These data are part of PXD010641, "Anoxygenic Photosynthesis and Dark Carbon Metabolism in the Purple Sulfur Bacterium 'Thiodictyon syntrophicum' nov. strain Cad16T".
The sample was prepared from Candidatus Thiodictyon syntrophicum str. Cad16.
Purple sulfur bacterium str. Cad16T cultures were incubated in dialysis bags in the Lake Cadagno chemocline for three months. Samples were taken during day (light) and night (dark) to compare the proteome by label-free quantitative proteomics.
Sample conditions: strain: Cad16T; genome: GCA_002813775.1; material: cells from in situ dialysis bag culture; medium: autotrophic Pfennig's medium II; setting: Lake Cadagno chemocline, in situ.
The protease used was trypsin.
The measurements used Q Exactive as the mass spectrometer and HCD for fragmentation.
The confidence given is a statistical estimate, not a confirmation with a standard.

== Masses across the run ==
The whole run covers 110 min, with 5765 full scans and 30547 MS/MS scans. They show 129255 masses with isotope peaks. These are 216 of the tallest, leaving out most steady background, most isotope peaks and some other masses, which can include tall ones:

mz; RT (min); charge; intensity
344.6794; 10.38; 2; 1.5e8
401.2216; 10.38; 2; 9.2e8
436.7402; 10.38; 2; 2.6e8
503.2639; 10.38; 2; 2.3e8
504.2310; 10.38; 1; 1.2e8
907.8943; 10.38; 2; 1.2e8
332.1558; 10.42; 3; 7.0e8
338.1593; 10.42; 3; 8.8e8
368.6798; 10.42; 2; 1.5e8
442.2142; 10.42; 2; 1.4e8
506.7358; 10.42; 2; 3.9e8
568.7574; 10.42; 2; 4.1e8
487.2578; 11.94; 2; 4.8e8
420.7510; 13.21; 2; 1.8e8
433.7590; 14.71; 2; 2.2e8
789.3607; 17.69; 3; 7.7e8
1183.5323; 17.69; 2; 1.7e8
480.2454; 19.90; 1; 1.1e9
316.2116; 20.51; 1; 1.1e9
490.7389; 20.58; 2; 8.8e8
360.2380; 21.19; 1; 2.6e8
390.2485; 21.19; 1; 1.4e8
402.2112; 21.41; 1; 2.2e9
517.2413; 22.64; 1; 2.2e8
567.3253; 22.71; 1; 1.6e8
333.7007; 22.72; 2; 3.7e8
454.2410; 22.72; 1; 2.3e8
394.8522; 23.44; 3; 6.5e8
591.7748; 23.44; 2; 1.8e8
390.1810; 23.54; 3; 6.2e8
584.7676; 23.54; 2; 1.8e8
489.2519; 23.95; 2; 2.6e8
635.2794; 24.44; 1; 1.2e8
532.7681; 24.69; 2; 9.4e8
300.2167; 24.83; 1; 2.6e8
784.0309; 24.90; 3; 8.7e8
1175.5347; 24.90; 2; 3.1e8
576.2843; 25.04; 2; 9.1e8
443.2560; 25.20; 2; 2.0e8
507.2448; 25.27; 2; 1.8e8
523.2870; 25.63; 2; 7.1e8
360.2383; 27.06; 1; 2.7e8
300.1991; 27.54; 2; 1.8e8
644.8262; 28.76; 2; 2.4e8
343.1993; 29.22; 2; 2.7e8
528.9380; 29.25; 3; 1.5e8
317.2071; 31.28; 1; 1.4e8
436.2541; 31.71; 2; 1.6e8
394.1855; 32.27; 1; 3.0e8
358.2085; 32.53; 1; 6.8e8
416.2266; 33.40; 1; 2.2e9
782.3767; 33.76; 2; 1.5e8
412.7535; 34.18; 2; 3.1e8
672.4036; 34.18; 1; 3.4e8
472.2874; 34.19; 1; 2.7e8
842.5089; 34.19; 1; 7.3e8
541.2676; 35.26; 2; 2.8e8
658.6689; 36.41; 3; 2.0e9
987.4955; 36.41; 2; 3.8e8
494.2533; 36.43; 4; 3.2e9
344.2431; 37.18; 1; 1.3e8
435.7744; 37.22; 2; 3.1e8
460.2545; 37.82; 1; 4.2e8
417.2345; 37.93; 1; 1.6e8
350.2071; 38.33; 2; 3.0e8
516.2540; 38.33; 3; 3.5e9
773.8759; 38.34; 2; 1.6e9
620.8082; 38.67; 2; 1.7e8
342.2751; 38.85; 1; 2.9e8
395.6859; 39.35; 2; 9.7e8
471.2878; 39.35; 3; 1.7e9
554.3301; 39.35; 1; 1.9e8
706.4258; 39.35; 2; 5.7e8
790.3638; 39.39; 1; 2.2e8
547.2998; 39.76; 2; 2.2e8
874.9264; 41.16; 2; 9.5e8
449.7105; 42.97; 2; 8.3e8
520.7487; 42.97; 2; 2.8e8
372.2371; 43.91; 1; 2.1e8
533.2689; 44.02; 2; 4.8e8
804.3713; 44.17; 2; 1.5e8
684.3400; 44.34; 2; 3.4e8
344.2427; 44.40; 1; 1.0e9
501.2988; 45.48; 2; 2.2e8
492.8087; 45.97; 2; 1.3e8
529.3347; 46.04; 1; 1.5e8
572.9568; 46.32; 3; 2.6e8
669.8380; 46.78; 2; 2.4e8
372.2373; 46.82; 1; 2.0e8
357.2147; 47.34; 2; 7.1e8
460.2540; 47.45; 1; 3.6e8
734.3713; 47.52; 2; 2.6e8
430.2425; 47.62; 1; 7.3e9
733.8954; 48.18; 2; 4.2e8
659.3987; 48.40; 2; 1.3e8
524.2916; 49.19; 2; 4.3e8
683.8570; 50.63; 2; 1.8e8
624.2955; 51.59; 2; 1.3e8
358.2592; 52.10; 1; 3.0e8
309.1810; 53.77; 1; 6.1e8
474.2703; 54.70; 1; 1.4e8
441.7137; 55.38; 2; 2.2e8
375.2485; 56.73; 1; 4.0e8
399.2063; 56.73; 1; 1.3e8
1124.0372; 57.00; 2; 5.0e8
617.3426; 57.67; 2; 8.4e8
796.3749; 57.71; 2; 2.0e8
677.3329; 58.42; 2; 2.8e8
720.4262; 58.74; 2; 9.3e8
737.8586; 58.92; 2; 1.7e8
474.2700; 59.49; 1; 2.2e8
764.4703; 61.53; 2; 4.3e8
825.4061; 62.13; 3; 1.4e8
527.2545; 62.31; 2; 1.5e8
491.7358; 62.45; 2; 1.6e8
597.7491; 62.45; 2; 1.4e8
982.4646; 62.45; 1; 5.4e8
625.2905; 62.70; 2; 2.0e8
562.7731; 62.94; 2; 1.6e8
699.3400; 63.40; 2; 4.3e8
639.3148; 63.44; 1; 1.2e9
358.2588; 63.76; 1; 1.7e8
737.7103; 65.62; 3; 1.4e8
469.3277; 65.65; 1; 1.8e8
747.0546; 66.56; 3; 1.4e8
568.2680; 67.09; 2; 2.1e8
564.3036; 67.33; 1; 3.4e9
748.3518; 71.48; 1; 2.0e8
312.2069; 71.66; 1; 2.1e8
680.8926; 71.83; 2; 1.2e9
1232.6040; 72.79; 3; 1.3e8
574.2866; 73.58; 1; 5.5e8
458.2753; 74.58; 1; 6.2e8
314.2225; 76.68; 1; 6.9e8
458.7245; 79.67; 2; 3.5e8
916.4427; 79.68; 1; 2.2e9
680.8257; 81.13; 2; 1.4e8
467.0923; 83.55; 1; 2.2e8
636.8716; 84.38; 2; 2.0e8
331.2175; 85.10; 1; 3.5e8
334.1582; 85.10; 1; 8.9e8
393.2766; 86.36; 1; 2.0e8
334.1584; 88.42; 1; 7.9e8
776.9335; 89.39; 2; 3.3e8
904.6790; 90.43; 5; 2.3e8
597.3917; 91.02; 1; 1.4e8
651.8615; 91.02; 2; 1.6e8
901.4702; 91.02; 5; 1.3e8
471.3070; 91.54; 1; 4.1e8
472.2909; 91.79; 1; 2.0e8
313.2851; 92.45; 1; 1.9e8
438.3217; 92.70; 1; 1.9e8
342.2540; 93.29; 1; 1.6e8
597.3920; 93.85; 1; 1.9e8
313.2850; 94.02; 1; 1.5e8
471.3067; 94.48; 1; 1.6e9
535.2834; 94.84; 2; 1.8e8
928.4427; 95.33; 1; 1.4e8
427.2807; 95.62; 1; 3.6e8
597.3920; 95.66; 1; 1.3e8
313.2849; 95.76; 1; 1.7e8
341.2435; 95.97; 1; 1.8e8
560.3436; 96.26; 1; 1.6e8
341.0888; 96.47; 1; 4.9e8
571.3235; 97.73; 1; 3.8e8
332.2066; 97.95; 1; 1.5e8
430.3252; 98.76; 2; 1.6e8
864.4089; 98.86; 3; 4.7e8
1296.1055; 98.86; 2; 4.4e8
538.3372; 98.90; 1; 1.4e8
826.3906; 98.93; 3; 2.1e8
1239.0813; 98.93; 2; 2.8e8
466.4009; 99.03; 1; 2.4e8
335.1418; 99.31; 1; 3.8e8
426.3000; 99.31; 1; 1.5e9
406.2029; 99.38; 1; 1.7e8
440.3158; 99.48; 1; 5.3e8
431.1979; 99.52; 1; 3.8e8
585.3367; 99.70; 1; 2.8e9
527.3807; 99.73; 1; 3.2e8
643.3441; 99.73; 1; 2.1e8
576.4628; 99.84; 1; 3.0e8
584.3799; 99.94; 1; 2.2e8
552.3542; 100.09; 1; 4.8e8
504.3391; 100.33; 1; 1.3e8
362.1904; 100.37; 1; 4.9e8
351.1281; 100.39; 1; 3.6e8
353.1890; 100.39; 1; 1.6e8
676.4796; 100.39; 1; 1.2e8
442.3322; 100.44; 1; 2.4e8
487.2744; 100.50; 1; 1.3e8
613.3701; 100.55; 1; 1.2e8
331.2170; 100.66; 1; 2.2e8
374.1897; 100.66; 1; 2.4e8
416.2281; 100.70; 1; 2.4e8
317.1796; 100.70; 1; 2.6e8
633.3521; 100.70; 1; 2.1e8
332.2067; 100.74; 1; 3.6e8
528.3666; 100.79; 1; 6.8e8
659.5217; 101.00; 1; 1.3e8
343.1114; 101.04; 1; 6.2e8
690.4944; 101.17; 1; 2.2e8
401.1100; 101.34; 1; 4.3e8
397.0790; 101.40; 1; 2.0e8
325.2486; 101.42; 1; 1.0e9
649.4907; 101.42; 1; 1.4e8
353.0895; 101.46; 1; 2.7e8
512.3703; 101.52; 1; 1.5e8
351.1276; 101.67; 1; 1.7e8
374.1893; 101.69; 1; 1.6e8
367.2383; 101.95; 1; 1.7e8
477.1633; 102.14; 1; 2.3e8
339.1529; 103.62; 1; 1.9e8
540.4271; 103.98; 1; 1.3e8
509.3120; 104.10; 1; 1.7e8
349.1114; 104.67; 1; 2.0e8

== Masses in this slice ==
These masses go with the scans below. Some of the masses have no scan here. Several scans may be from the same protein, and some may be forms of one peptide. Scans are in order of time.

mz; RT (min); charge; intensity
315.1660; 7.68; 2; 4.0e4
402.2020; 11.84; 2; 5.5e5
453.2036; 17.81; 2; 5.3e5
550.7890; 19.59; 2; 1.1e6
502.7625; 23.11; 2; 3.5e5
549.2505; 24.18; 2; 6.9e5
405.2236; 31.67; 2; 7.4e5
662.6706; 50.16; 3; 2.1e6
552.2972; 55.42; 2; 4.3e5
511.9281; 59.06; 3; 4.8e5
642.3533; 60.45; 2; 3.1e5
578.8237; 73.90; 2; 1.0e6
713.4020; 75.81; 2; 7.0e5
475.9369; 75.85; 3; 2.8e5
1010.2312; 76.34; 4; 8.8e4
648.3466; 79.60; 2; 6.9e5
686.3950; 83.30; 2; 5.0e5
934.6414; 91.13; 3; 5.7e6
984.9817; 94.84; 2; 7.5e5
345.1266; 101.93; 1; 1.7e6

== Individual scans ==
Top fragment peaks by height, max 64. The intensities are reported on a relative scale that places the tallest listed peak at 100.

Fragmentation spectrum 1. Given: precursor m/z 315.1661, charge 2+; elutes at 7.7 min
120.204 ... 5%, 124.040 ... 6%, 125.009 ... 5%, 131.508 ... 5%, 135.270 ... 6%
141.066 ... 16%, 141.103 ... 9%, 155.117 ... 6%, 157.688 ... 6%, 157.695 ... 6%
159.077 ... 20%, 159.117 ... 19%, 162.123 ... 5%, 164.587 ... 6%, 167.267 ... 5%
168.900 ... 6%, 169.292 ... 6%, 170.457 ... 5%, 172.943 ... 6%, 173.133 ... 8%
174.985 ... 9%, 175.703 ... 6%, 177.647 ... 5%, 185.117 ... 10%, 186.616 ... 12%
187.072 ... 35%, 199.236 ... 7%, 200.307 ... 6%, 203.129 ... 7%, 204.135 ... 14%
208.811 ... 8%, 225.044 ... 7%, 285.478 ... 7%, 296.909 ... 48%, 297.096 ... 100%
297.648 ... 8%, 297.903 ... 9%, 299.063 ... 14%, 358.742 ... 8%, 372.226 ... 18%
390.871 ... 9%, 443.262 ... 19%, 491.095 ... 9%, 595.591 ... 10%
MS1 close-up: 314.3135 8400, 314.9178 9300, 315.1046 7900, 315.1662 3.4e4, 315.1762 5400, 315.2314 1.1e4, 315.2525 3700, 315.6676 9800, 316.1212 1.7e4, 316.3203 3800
Candidate: GEAPAGK - weak
From: Inner membrane protein YgaP-like transmembrane domain-containing protein (THSYN_20725, A0A2K8UCH7, Candidatus Thiodictyon), if the peptide is right
Annotation: 159.08 is a2; 186.62 is y4++; 187.07 is b2; 204.14 is y2; 372.23 is y4; 443.26 is y5

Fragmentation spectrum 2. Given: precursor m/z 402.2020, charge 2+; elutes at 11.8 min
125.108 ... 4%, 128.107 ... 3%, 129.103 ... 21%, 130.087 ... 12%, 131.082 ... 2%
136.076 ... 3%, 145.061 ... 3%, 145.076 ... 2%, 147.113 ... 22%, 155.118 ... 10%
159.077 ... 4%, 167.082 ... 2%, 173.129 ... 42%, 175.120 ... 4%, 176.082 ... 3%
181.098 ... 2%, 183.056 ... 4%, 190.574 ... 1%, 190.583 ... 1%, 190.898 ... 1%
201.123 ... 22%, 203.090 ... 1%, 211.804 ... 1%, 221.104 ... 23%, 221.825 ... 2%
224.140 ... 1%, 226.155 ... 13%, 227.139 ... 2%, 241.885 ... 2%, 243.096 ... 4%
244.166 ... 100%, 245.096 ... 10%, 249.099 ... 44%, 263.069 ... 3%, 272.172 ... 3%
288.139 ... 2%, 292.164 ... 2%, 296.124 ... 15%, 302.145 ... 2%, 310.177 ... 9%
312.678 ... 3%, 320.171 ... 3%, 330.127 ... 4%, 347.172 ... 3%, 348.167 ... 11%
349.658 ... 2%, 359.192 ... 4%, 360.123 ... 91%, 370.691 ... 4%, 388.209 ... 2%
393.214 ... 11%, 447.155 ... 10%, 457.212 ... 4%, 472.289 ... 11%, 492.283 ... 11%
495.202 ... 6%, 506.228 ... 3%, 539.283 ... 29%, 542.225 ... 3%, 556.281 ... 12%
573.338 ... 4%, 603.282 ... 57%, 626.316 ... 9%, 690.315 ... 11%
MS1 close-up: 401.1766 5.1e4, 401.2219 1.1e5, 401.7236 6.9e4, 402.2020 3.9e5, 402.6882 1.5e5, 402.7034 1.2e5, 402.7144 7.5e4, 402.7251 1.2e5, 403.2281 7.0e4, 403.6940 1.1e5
Candidate: LSPM[Oxidation]DPK - very strong
From: Probable Fe(2+)-trafficking protein (THSYN_01870, A0A2K8U2L6, Candidatus Thiodictyon)
Annotation: 129.10 is y1-H2O; 130.09 is y1-NH3; 147.11 is y1; 173.13 is a2; 201.12 is b2; 226.16 is y2-H2O; 227.14 is y2-NH3; 244.17 is y2; 302.15 is y5++; 359.19 is y3; 360.12 is int PM[Oxidation]D; 447.16 is int SPM[Oxidation]D; 506.23 is y4; 539.28 is y5-CH4SO; 542.23 is b5-H2O; 603.28 is y5; 626.32 is y6-CH4SO; 690.32 is y6

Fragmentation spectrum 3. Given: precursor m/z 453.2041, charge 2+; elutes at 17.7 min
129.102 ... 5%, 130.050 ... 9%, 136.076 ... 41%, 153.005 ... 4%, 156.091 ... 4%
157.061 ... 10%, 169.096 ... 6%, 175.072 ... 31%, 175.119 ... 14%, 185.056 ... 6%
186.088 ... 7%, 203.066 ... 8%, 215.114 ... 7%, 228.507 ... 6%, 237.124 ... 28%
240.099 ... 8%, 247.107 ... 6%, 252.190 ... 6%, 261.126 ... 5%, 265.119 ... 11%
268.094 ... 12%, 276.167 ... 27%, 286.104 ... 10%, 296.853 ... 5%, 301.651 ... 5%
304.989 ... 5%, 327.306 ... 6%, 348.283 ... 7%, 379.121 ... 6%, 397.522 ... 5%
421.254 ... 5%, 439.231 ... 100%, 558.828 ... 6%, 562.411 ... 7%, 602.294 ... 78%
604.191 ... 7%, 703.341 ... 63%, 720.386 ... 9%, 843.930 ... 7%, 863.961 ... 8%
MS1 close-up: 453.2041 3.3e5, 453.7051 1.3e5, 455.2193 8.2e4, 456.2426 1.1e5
Candidate: none found

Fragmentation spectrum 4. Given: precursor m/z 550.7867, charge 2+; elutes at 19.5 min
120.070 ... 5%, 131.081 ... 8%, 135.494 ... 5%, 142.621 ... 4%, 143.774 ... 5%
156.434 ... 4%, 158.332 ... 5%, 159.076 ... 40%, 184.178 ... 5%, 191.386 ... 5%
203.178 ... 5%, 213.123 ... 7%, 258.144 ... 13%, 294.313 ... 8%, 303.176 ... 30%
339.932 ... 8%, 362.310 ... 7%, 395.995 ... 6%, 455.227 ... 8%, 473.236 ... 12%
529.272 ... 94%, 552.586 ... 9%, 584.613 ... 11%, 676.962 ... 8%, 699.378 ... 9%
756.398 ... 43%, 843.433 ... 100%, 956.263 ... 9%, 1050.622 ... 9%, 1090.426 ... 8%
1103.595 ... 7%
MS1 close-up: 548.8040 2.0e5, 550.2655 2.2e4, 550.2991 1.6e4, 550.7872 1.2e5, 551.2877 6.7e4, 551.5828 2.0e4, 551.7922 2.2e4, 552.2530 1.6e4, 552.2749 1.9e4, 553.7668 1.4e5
Candidate: SAVSGAVPEQR - very strong
From: Methionine--tRNA ligase (metG, A0A2K8U4J9, Candidatus Thiodictyon)
Annotation: 131.08 is a2; 159.08 is b2; 258.14 is b3; 303.18 is y2; 455.23 is b6-H2O; 473.24 is b6; 529.27 is y4; 699.38 is y6; 756.40 is y7; 843.43 is y8

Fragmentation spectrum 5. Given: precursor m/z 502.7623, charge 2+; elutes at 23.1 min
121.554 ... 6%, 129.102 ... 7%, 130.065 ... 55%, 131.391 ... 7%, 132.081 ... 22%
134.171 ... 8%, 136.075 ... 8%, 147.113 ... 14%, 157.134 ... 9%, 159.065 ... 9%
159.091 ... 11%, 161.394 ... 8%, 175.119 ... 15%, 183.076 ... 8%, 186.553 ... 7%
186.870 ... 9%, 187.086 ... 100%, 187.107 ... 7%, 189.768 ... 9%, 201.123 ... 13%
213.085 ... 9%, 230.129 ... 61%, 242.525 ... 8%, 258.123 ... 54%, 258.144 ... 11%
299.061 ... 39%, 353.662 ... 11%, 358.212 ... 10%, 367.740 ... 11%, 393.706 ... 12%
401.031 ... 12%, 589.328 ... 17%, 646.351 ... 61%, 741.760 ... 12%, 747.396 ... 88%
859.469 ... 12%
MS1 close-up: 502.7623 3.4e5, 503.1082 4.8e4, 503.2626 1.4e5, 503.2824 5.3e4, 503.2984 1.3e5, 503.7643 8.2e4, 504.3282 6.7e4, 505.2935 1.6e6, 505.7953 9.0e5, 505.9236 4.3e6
Candidate: AWTGGGSLQK - strong
From: Methionine--tRNA ligase (metG, A0A2K8U4J9, Candidatus Thiodictyon)
Annotation: 129.10 is y1-H2O; 147.11 is y1; 159.09 is Imm-W; 201.12 is int SL; 230.13 is a2; 258.12 is b2; 258.14 is y2-NH3; 589.33 is y6; 646.35 is y7; 747.40 is y8

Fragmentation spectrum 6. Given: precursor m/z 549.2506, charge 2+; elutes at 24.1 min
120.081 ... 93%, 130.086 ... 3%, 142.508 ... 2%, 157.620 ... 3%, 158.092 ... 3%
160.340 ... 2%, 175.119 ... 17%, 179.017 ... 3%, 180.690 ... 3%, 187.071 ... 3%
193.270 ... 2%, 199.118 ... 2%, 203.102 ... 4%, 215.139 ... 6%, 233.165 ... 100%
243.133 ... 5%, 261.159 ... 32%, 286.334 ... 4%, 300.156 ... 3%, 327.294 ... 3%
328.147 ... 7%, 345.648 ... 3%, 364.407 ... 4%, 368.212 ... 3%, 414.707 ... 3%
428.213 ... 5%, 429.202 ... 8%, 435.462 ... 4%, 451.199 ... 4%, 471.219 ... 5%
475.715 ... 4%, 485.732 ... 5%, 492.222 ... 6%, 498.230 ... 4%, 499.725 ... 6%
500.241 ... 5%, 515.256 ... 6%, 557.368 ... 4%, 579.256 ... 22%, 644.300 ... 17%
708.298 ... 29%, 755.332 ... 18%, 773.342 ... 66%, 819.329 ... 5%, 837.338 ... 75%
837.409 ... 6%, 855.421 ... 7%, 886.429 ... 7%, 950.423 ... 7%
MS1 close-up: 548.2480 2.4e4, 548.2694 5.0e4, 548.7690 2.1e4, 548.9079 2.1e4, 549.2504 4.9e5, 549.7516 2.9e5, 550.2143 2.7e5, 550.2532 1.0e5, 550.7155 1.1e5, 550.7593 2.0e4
Candidate: FLEEQM[Oxidation]ER - very strong
From: Probable Fe(2+)-trafficking protein (THSYN_01870, A0A2K8U2L6, Candidatus Thiodictyon)
Annotation: 120.08 is Imm-F; 158.09 is y1-NH3; 175.12 is y1; 215.14 is int LE-CO; 233.17 is a2; 243.13 is int LE; 261.16 is b2; 345.65 is y5-H2O++; 451.20 is y3; 475.72 is y7++; 515.26 is y4-CH4SO; 579.26 is y4; 644.30 is y5-CH4SO; 708.30 is y5; 773.34 is y6-CH4SO; 819.33 is y6-H2O; 837.34 is y6; 886.43 is y7-CH4SO; 950.42 is y7

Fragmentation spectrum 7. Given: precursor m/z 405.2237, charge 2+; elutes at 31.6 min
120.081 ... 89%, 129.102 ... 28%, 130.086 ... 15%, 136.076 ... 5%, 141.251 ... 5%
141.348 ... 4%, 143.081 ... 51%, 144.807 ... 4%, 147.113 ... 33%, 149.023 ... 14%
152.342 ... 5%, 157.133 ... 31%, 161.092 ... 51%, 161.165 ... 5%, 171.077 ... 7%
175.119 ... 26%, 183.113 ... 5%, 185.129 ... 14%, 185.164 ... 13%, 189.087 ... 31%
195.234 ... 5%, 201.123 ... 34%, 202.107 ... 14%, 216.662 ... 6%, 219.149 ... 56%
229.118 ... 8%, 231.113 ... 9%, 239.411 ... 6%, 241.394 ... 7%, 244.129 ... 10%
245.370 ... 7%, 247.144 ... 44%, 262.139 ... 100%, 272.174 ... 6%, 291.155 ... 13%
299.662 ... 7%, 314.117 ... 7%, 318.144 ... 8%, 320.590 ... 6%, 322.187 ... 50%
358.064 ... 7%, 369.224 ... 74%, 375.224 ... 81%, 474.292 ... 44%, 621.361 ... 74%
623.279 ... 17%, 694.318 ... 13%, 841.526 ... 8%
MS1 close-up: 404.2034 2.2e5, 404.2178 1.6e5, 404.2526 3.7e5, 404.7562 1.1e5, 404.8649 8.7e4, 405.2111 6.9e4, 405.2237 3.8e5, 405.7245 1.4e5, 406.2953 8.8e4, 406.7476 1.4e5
Candidate: STFVIDK - very strong
From: thioredoxin-dependent peroxiredoxin (THSYN_07240, A0A2K8U5D4, Candidatus Thiodictyon)
Annotation: 120.08 is Imm-F; 129.10 is y1-H2O; 130.09 is y1-NH3; 147.11 is y1; 161.09 is a2; 171.08 is b2-H2O; 189.09 is b2; 201.12 is int ID-CO; 219.15 is int FV-CO; 229.12 is int ID; 244.13 is y2-H2O; 247.14 is int FV; 262.14 is y2; 318.14 is b3-H2O; 375.22 is y3; 474.29 is y4; 621.36 is y5

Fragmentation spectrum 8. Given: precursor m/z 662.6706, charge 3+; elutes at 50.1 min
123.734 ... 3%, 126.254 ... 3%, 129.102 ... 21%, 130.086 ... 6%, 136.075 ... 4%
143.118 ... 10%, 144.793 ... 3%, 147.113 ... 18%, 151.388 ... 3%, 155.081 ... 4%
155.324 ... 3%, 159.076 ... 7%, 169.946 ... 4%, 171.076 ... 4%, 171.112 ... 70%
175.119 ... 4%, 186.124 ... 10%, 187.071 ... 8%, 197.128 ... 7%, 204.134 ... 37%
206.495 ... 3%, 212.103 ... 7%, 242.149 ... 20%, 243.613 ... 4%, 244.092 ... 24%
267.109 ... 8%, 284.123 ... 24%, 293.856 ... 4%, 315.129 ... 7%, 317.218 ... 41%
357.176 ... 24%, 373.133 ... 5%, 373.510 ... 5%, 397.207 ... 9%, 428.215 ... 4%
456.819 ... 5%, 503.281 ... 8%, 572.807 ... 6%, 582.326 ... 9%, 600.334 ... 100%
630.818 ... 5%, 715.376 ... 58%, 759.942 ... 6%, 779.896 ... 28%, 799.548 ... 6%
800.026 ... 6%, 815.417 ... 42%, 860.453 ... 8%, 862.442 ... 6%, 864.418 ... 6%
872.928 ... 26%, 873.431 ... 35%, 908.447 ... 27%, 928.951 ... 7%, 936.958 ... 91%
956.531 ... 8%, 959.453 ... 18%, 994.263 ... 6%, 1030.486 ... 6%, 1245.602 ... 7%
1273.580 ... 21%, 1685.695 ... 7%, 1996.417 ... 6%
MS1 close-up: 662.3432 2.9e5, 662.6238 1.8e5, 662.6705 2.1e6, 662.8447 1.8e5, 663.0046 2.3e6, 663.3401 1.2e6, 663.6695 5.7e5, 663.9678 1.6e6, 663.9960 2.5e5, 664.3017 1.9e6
Candidate: LGADAEGLDRQPYPGELGK - very strong
From: Probable Fe(2+)-trafficking protein (THSYN_01870, A0A2K8U2L6, Candidatus Thiodictyon)
Annotation: 129.10 is y1-H2O; 130.09 is y1-NH3; 136.08 is Imm-Y; 143.12 is a2; 147.11 is y1; 155.08 is int PG; 159.08 is int AD-CO; 171.11 is b2; 186.12 is y2-H2O; 187.07 is int AD; 204.13 is y2; 242.15 is b3; 244.09 is int GAD; 284.12 is int PGE; 315.13 is int GADA; 317.22 is y3; 357.18 is b4; 373.13 is int DAEG; 397.21 is int PGEL; 428.22 is b5; 503.28 is y5; 572.81 is y10++; 582.33 is y6-H2O; 600.33 is y6; 715.38 is y13++; 779.90 is y14++; 815.42 is y15++; 860.45 is y8; 864.42 is y16-NH3++; 872.93 is y16++; 873.43 is y16++ isotope; 908.45 is y17++; 936.96 is y18++

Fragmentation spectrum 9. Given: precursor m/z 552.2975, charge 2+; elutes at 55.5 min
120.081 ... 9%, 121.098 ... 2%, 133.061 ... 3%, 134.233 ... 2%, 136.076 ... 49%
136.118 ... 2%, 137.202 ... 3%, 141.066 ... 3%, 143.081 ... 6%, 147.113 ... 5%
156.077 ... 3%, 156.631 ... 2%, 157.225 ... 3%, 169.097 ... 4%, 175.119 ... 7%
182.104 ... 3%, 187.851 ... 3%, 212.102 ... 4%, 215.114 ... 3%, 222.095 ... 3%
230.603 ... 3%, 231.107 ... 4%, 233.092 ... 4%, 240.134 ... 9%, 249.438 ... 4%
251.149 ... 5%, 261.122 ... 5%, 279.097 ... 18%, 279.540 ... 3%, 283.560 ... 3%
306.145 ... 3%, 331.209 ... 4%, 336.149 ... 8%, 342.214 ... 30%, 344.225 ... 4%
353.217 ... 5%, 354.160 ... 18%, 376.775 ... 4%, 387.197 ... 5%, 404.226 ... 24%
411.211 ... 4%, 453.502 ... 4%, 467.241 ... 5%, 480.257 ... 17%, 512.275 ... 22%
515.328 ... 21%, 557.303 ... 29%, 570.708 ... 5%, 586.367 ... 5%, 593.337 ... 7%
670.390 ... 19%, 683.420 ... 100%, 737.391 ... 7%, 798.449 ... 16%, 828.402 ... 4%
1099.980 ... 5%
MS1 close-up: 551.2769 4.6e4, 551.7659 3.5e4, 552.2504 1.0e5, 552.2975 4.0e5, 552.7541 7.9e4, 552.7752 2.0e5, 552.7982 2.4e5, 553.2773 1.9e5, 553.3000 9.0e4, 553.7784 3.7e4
Candidate: AAYDPAALVGR - very strong
From: Methionine--tRNA ligase (metG, A0A2K8U4J9, Candidatus Thiodictyon)
Annotation: 136.08 is Imm-Y; 143.08 is b2; 169.10 is int PA; 175.12 is y1; 215.11 is y2-NH3; 240.13 is int PAA; 279.10 is int YD; 306.15 is b3; 331.21 is y3; 342.21 is y7++; 353.22 is int PAAL; 515.33 is y5; 586.37 is y6; 683.42 is y7; 798.45 is y8

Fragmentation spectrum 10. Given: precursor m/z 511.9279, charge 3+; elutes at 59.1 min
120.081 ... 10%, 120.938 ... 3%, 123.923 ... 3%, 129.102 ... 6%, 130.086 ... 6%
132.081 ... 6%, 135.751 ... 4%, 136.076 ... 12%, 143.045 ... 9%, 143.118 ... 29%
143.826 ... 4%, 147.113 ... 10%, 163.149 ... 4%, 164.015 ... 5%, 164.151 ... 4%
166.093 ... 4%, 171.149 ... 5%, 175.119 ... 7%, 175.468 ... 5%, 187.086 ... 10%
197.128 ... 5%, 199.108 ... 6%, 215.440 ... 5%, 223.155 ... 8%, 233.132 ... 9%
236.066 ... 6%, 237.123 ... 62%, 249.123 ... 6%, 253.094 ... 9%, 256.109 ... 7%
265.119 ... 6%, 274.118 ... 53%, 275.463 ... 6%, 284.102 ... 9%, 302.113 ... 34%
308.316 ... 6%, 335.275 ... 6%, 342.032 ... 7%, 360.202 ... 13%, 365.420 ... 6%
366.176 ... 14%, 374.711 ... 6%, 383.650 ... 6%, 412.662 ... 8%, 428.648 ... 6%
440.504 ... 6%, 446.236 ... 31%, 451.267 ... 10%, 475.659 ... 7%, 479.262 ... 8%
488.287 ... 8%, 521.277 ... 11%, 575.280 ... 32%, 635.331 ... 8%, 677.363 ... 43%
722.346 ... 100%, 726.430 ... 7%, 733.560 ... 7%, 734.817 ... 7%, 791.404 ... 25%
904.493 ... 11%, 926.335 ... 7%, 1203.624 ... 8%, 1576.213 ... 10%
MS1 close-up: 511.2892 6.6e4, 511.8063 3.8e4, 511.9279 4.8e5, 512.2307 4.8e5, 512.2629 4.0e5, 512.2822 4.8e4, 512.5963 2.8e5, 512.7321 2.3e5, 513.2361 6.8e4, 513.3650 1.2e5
Candidate: TYLDHLNPEYLR - very strong
From: Methionine--tRNA ligase (metG, A0A2K8U4J9, Candidatus Thiodictyon)
Annotation: 136.08 is Imm-Y; 175.12 is y1; 237.12 is a2; 265.12 is b2; 366.18 is int LDH; 451.27 is y3; 479.26 is int LDHL; 521.28 is y8++; 635.33 is y10++; 677.36 is y5; 791.40 is y6; 904.49 is y7

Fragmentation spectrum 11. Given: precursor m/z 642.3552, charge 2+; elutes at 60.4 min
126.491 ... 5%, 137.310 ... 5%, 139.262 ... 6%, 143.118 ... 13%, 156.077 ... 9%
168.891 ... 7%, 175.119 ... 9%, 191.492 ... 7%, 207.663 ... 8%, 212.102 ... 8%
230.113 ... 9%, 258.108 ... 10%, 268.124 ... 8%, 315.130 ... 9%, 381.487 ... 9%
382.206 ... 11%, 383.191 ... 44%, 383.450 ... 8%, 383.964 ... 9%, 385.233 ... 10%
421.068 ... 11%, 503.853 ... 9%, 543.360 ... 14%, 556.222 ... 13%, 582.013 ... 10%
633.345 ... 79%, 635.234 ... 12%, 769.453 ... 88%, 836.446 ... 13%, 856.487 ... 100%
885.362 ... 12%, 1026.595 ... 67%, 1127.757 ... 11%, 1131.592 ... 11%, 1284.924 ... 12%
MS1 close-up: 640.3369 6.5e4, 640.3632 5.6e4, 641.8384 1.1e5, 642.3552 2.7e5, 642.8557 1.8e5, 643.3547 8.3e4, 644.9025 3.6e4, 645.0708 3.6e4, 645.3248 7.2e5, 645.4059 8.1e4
Candidate: QEGISPEALIAR - strong
From: Methionine--tRNA ligase (metG, A0A2K8U4J9, Candidatus Thiodictyon)
Annotation: 175.12 is y1; 230.11 is a2; 258.11 is b2; 315.13 is b3; 385.23 is y7++; 543.36 is y5; 633.35 is precursor-H2O++; 769.45 is y7; 856.49 is y8; 1026.60 is y10

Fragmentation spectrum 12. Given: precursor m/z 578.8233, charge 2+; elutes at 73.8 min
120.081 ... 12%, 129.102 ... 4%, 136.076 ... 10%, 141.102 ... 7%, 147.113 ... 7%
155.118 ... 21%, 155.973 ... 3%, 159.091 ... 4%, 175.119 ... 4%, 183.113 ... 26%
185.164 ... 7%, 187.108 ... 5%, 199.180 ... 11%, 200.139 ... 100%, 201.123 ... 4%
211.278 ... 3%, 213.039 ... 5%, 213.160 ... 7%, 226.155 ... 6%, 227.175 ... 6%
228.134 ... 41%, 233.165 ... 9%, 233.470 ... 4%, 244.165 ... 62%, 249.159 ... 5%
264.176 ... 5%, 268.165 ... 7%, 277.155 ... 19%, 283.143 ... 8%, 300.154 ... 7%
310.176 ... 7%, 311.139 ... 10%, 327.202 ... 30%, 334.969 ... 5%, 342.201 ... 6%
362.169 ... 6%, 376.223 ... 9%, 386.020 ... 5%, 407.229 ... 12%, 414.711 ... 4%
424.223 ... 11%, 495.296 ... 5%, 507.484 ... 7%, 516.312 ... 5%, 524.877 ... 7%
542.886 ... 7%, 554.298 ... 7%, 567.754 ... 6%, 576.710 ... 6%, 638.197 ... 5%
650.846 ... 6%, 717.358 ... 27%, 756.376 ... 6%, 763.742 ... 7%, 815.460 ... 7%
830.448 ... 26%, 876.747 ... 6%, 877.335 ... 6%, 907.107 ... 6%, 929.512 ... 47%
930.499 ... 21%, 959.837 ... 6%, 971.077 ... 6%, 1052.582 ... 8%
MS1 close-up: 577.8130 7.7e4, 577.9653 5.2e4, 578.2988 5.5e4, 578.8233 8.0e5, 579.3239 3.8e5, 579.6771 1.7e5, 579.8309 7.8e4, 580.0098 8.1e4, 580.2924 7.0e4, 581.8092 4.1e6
Candidate: NLVIYFYPK - very strong
From: thioredoxin-dependent peroxiredoxin (THSYN_07240, A0A2K8U5D4, Candidatus Thiodictyon)
Annotation: 120.08 is Imm-F; 129.10 is y1-H2O; 136.08 is Imm-Y; 147.11 is y1; 185.16 is int LV-CO; 200.14 is a2; 213.16 is int LV; 226.16 is y2-H2O; 228.13 is b2; 244.17 is y2; 249.16 is int IY-CO; 277.16 is int IY; 283.14 is int YF-CO; 310.18 is b3-NH3; 311.14 is int YF; 327.20 is b3; 376.22 is int VIY; 407.23 is y3; 424.22 is int IYF; 554.30 is y4; 717.36 is y5; 830.45 is y6; 929.51 is y7

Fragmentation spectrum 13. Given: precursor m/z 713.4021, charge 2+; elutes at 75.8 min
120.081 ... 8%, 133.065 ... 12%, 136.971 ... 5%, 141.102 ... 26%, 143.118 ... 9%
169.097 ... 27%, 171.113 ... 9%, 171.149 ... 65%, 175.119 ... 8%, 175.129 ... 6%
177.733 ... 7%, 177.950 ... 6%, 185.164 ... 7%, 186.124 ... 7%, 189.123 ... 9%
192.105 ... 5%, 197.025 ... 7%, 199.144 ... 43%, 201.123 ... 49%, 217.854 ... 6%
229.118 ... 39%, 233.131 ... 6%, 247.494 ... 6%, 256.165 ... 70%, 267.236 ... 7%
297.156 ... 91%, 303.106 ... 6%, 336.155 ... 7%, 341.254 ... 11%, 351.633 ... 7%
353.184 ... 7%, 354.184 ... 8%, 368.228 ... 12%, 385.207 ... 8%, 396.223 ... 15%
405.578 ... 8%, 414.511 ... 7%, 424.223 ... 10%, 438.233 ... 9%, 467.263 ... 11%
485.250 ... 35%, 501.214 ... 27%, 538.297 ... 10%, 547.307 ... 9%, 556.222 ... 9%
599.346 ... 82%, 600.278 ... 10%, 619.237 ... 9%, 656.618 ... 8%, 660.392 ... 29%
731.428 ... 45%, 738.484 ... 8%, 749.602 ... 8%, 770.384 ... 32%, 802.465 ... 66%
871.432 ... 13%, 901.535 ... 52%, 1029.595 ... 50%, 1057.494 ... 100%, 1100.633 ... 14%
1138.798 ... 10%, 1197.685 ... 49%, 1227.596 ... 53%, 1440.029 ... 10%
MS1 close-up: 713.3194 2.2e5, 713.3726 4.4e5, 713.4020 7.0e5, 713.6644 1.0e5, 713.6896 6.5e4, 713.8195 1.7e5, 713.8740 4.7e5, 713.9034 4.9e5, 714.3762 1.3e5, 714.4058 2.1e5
Candidate: VEPAQVAALLEASK - very strong
From: Methionine--tRNA ligase (metG, A0A2K8U4J9, Candidatus Thiodictyon)
Annotation: 201.12 is a2; 229.12 is b2; 297.16 is int PAQ; 396.22 is int PAQV; 467.26 is int PAQVA; 538.30 is int PAQVAA; 547.31 is y5; 599.35 is y12++; 660.39 is y6; 731.43 is y7; 802.47 is y8; 901.54 is y9; 1029.60 is y10; 1100.63 is y11; 1197.69 is y12
Another precursor seems to contribute: VVGIGETGLDYFR/2 at m/z 713.37, with 175.12 is y1; 199.14 is b2; 256.17 is b3; 485.25 is y3; 600.28 is y4; 770.38 is y6; 871.43 is y7; 1057.49 is y9; 1227.60 is y11

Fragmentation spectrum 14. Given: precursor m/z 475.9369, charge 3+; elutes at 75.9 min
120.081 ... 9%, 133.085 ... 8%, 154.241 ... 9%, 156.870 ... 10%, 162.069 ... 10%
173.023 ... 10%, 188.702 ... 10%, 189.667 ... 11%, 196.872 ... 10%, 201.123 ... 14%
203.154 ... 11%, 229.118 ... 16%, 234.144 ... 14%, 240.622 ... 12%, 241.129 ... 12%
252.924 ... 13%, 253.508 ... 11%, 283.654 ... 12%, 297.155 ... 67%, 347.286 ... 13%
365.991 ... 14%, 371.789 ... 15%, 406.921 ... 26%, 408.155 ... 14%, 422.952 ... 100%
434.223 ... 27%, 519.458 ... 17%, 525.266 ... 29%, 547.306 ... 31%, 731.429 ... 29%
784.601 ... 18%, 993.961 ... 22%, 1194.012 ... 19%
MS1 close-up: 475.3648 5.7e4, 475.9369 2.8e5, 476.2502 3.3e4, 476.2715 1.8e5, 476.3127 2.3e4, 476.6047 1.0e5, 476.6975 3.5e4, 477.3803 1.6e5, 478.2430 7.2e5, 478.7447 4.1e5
Same neutral mass as scan 13, in a different charge state and at about the same time. The peaks in common include that scan's b2, y5 and y7.
Candidate: VEPAQVAALLEASK - strong
From: Methionine--tRNA ligase (metG, A0A2K8U4J9, Candidatus Thiodictyon)
Annotation: 201.12 is a2; 229.12 is b2; 234.14 is y2; 297.16 is int PAQ; 434.22 is y4; 525.27 is b5; 547.31 is y5; 731.43 is y7

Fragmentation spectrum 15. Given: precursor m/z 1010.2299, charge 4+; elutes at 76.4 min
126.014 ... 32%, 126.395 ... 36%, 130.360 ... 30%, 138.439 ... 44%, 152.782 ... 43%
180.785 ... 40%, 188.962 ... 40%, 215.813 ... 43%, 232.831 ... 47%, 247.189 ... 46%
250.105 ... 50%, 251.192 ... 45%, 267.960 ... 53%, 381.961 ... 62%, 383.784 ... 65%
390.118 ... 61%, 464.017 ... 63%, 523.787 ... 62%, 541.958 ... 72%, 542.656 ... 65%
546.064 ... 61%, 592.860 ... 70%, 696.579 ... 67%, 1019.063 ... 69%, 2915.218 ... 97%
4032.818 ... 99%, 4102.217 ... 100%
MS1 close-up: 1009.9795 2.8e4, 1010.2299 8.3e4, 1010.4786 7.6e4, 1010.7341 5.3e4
Candidate: none found

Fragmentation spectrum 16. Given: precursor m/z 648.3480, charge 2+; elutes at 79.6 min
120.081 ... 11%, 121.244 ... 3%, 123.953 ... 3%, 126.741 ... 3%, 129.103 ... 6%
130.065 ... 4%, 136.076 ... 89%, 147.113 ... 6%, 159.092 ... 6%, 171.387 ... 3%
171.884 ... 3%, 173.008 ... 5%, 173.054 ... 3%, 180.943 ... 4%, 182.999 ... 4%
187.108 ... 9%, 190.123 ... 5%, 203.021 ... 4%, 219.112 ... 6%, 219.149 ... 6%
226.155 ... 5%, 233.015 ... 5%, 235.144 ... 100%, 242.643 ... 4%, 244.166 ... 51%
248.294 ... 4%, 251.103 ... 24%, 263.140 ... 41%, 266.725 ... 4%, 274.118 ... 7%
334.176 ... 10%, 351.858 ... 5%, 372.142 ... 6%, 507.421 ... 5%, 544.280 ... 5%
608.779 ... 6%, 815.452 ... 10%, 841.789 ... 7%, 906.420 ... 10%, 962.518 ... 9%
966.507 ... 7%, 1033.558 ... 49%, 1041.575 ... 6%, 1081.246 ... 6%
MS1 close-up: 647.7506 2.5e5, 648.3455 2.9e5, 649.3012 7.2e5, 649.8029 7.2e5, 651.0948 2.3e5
Candidate: YVAFETLLDPK - very strong
From: Protein-methionine-sulfoxide reductase catalytic subunit MsrP (msrP, A0A2K8UFX8, Candidatus Thiodictyon)
Annotation: 120.08 is Imm-F; 129.10 is y1-H2O; 136.08 is Imm-Y; 147.11 is y1; 219.11 is int AF; 226.16 is y2-H2O; 235.14 is a2; 244.17 is y2; 263.14 is b2; 334.18 is b3; 815.45 is y7; 962.52 is y8; 1033.56 is y9

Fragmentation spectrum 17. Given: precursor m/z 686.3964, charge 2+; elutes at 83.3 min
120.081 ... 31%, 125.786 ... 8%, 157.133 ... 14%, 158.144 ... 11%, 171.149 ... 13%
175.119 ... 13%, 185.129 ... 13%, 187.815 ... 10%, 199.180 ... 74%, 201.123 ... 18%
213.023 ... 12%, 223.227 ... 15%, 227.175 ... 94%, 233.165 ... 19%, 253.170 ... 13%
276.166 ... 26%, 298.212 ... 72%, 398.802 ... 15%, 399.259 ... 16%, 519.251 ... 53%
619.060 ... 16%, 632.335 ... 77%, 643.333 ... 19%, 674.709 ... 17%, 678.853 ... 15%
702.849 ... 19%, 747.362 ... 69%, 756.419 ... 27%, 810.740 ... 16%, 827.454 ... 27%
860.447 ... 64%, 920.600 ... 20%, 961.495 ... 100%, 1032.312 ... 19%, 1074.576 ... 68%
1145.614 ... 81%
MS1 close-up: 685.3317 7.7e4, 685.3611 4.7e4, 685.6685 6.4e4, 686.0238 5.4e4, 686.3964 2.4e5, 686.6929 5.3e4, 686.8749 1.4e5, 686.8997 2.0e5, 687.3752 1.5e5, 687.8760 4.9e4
Candidate: LLALTLDLGGETR - very strong
From: Methionine--tRNA ligase (metG, A0A2K8U4J9, Candidatus Thiodictyon)
Annotation: 157.13 is int LA-CO; 175.12 is y1; 185.13 is int LA; 199.18 is a2; 227.18 is b2; 276.17 is y2; 298.21 is b3; 399.26 is int LALT; 519.25 is y5; 632.34 is y6; 747.36 is y7; 860.45 is y8; 961.50 is y9; 1074.58 is y10; 1145.61 is y11

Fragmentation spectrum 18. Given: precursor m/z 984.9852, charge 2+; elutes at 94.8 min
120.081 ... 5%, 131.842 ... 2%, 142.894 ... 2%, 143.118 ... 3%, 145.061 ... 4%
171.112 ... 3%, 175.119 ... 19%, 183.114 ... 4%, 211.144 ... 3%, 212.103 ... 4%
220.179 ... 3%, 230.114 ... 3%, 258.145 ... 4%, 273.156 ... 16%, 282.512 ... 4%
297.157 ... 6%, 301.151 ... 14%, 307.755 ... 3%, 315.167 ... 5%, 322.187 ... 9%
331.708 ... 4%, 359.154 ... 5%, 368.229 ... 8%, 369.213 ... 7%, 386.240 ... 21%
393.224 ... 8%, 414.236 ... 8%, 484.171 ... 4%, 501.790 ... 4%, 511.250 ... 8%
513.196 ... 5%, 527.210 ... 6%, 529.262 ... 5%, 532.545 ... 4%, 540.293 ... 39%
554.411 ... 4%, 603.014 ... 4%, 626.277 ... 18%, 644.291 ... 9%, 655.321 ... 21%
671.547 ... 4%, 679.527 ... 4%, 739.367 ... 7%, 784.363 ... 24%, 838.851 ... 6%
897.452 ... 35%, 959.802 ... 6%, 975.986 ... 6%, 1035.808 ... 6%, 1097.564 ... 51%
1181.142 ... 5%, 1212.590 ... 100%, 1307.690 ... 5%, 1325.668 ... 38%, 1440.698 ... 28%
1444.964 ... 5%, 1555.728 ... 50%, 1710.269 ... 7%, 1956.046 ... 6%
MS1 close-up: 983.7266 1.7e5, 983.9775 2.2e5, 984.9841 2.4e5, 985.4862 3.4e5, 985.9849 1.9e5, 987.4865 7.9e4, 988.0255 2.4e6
Candidate: LGSGVDDIDLSLEDFAFR - very strong
From: Methionine--tRNA ligase (metG, A0A2K8U4J9, Candidatus Thiodictyon)
Annotation: 120.08 is Imm-F; 143.12 is a2; 145.06 is int GS; 171.11 is b2; 175.12 is y1; 258.15 is b3; 297.16 is b4-H2O; 301.15 is int GSGV; 315.17 is b4; 322.19 is y2; 359.15 is int SGVD; 386.24 is a5; 393.22 is y3; 414.24 is b5; 511.25 is b6-H2O; 529.26 is b6; 540.29 is y4; 626.28 is b7-H2O; 644.29 is b7; 655.32 is y5; 739.37 is b8-H2O; 784.36 is y6; 897.45 is y7; 1097.56 is y9; 1212.59 is y10; 1325.67 is y11; 1440.70 is y12; 1555.73 is y13

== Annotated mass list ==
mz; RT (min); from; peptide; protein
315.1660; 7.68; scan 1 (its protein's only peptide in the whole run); GEAPAGK (only a guess); Inner membrane protein YgaP-like transmembrane domain-containing protein (A0A2K8UCH7), if the peptide is right (rests on one peptide)
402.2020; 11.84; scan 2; LSPM[Oxidation]DPK; Probable Fe(2+)-trafficking protein (A0A2K8U2L6)
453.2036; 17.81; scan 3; unknown; -
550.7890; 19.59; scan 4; SAVSGAVPEQR; metG
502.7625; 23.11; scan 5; AWTGGGSLQK; metG
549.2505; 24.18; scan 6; FLEEQM[Oxidation]ER; Probable Fe(2+)-trafficking protein (A0A2K8U2L6)
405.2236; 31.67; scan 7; STFVIDK; thioredoxin-dependent peroxiredoxin (A0A2K8U5D4)
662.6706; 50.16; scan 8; LGADAEGLDRQPYPGELGK; Probable Fe(2+)-trafficking protein (A0A2K8U2L6)
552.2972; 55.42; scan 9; AAYDPAALVGR; metG
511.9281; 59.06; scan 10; TYLDHLNPEYLR; metG
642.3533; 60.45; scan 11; QEGISPEALIAR; metG
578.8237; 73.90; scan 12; NLVIYFYPK; thioredoxin-dependent peroxiredoxin (A0A2K8U5D4)
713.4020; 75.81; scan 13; VEPAQVAALLEASK; metG
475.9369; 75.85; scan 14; VEPAQVAALLEASK; metG
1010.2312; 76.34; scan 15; unknown; -
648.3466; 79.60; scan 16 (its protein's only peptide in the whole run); YVAFETLLDPK; msrP (rests on one peptide)
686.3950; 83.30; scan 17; LLALTLDLGGETR; metG
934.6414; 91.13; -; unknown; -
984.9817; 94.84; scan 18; LGSGVDDIDLSLEDFAFR; metG
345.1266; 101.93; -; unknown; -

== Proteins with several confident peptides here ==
- Scans 2, 6 and 8: 3 peptides of Probable Fe(2+)-trafficking protein (THSYN_01870, A0A2K8U2L6, Candidatus Thiodictyon). These scans cover residues 10-28, 55-61 and 65-72 of its 90 residues.
- Scans 4, 5, 9, 10, 11, 13, 14, 17 and 18: 8 peptides of Methionine--tRNA ligase (metG, A0A2K8U4J9, Candidatus Thiodictyon). These scans cover residues 64-75, 175-185, 203-212, 348-359, 366-383, 538-551, 618-630 and 638-648 of its 696 residues.
- Scans 7 and 12: 2 peptides of thioredoxin-dependent peroxiredoxin (THSYN_07240, A0A2K8U5D4, Candidatus Thiodictyon). These scans cover residues 31-39 and 121-127 of its 157 residues.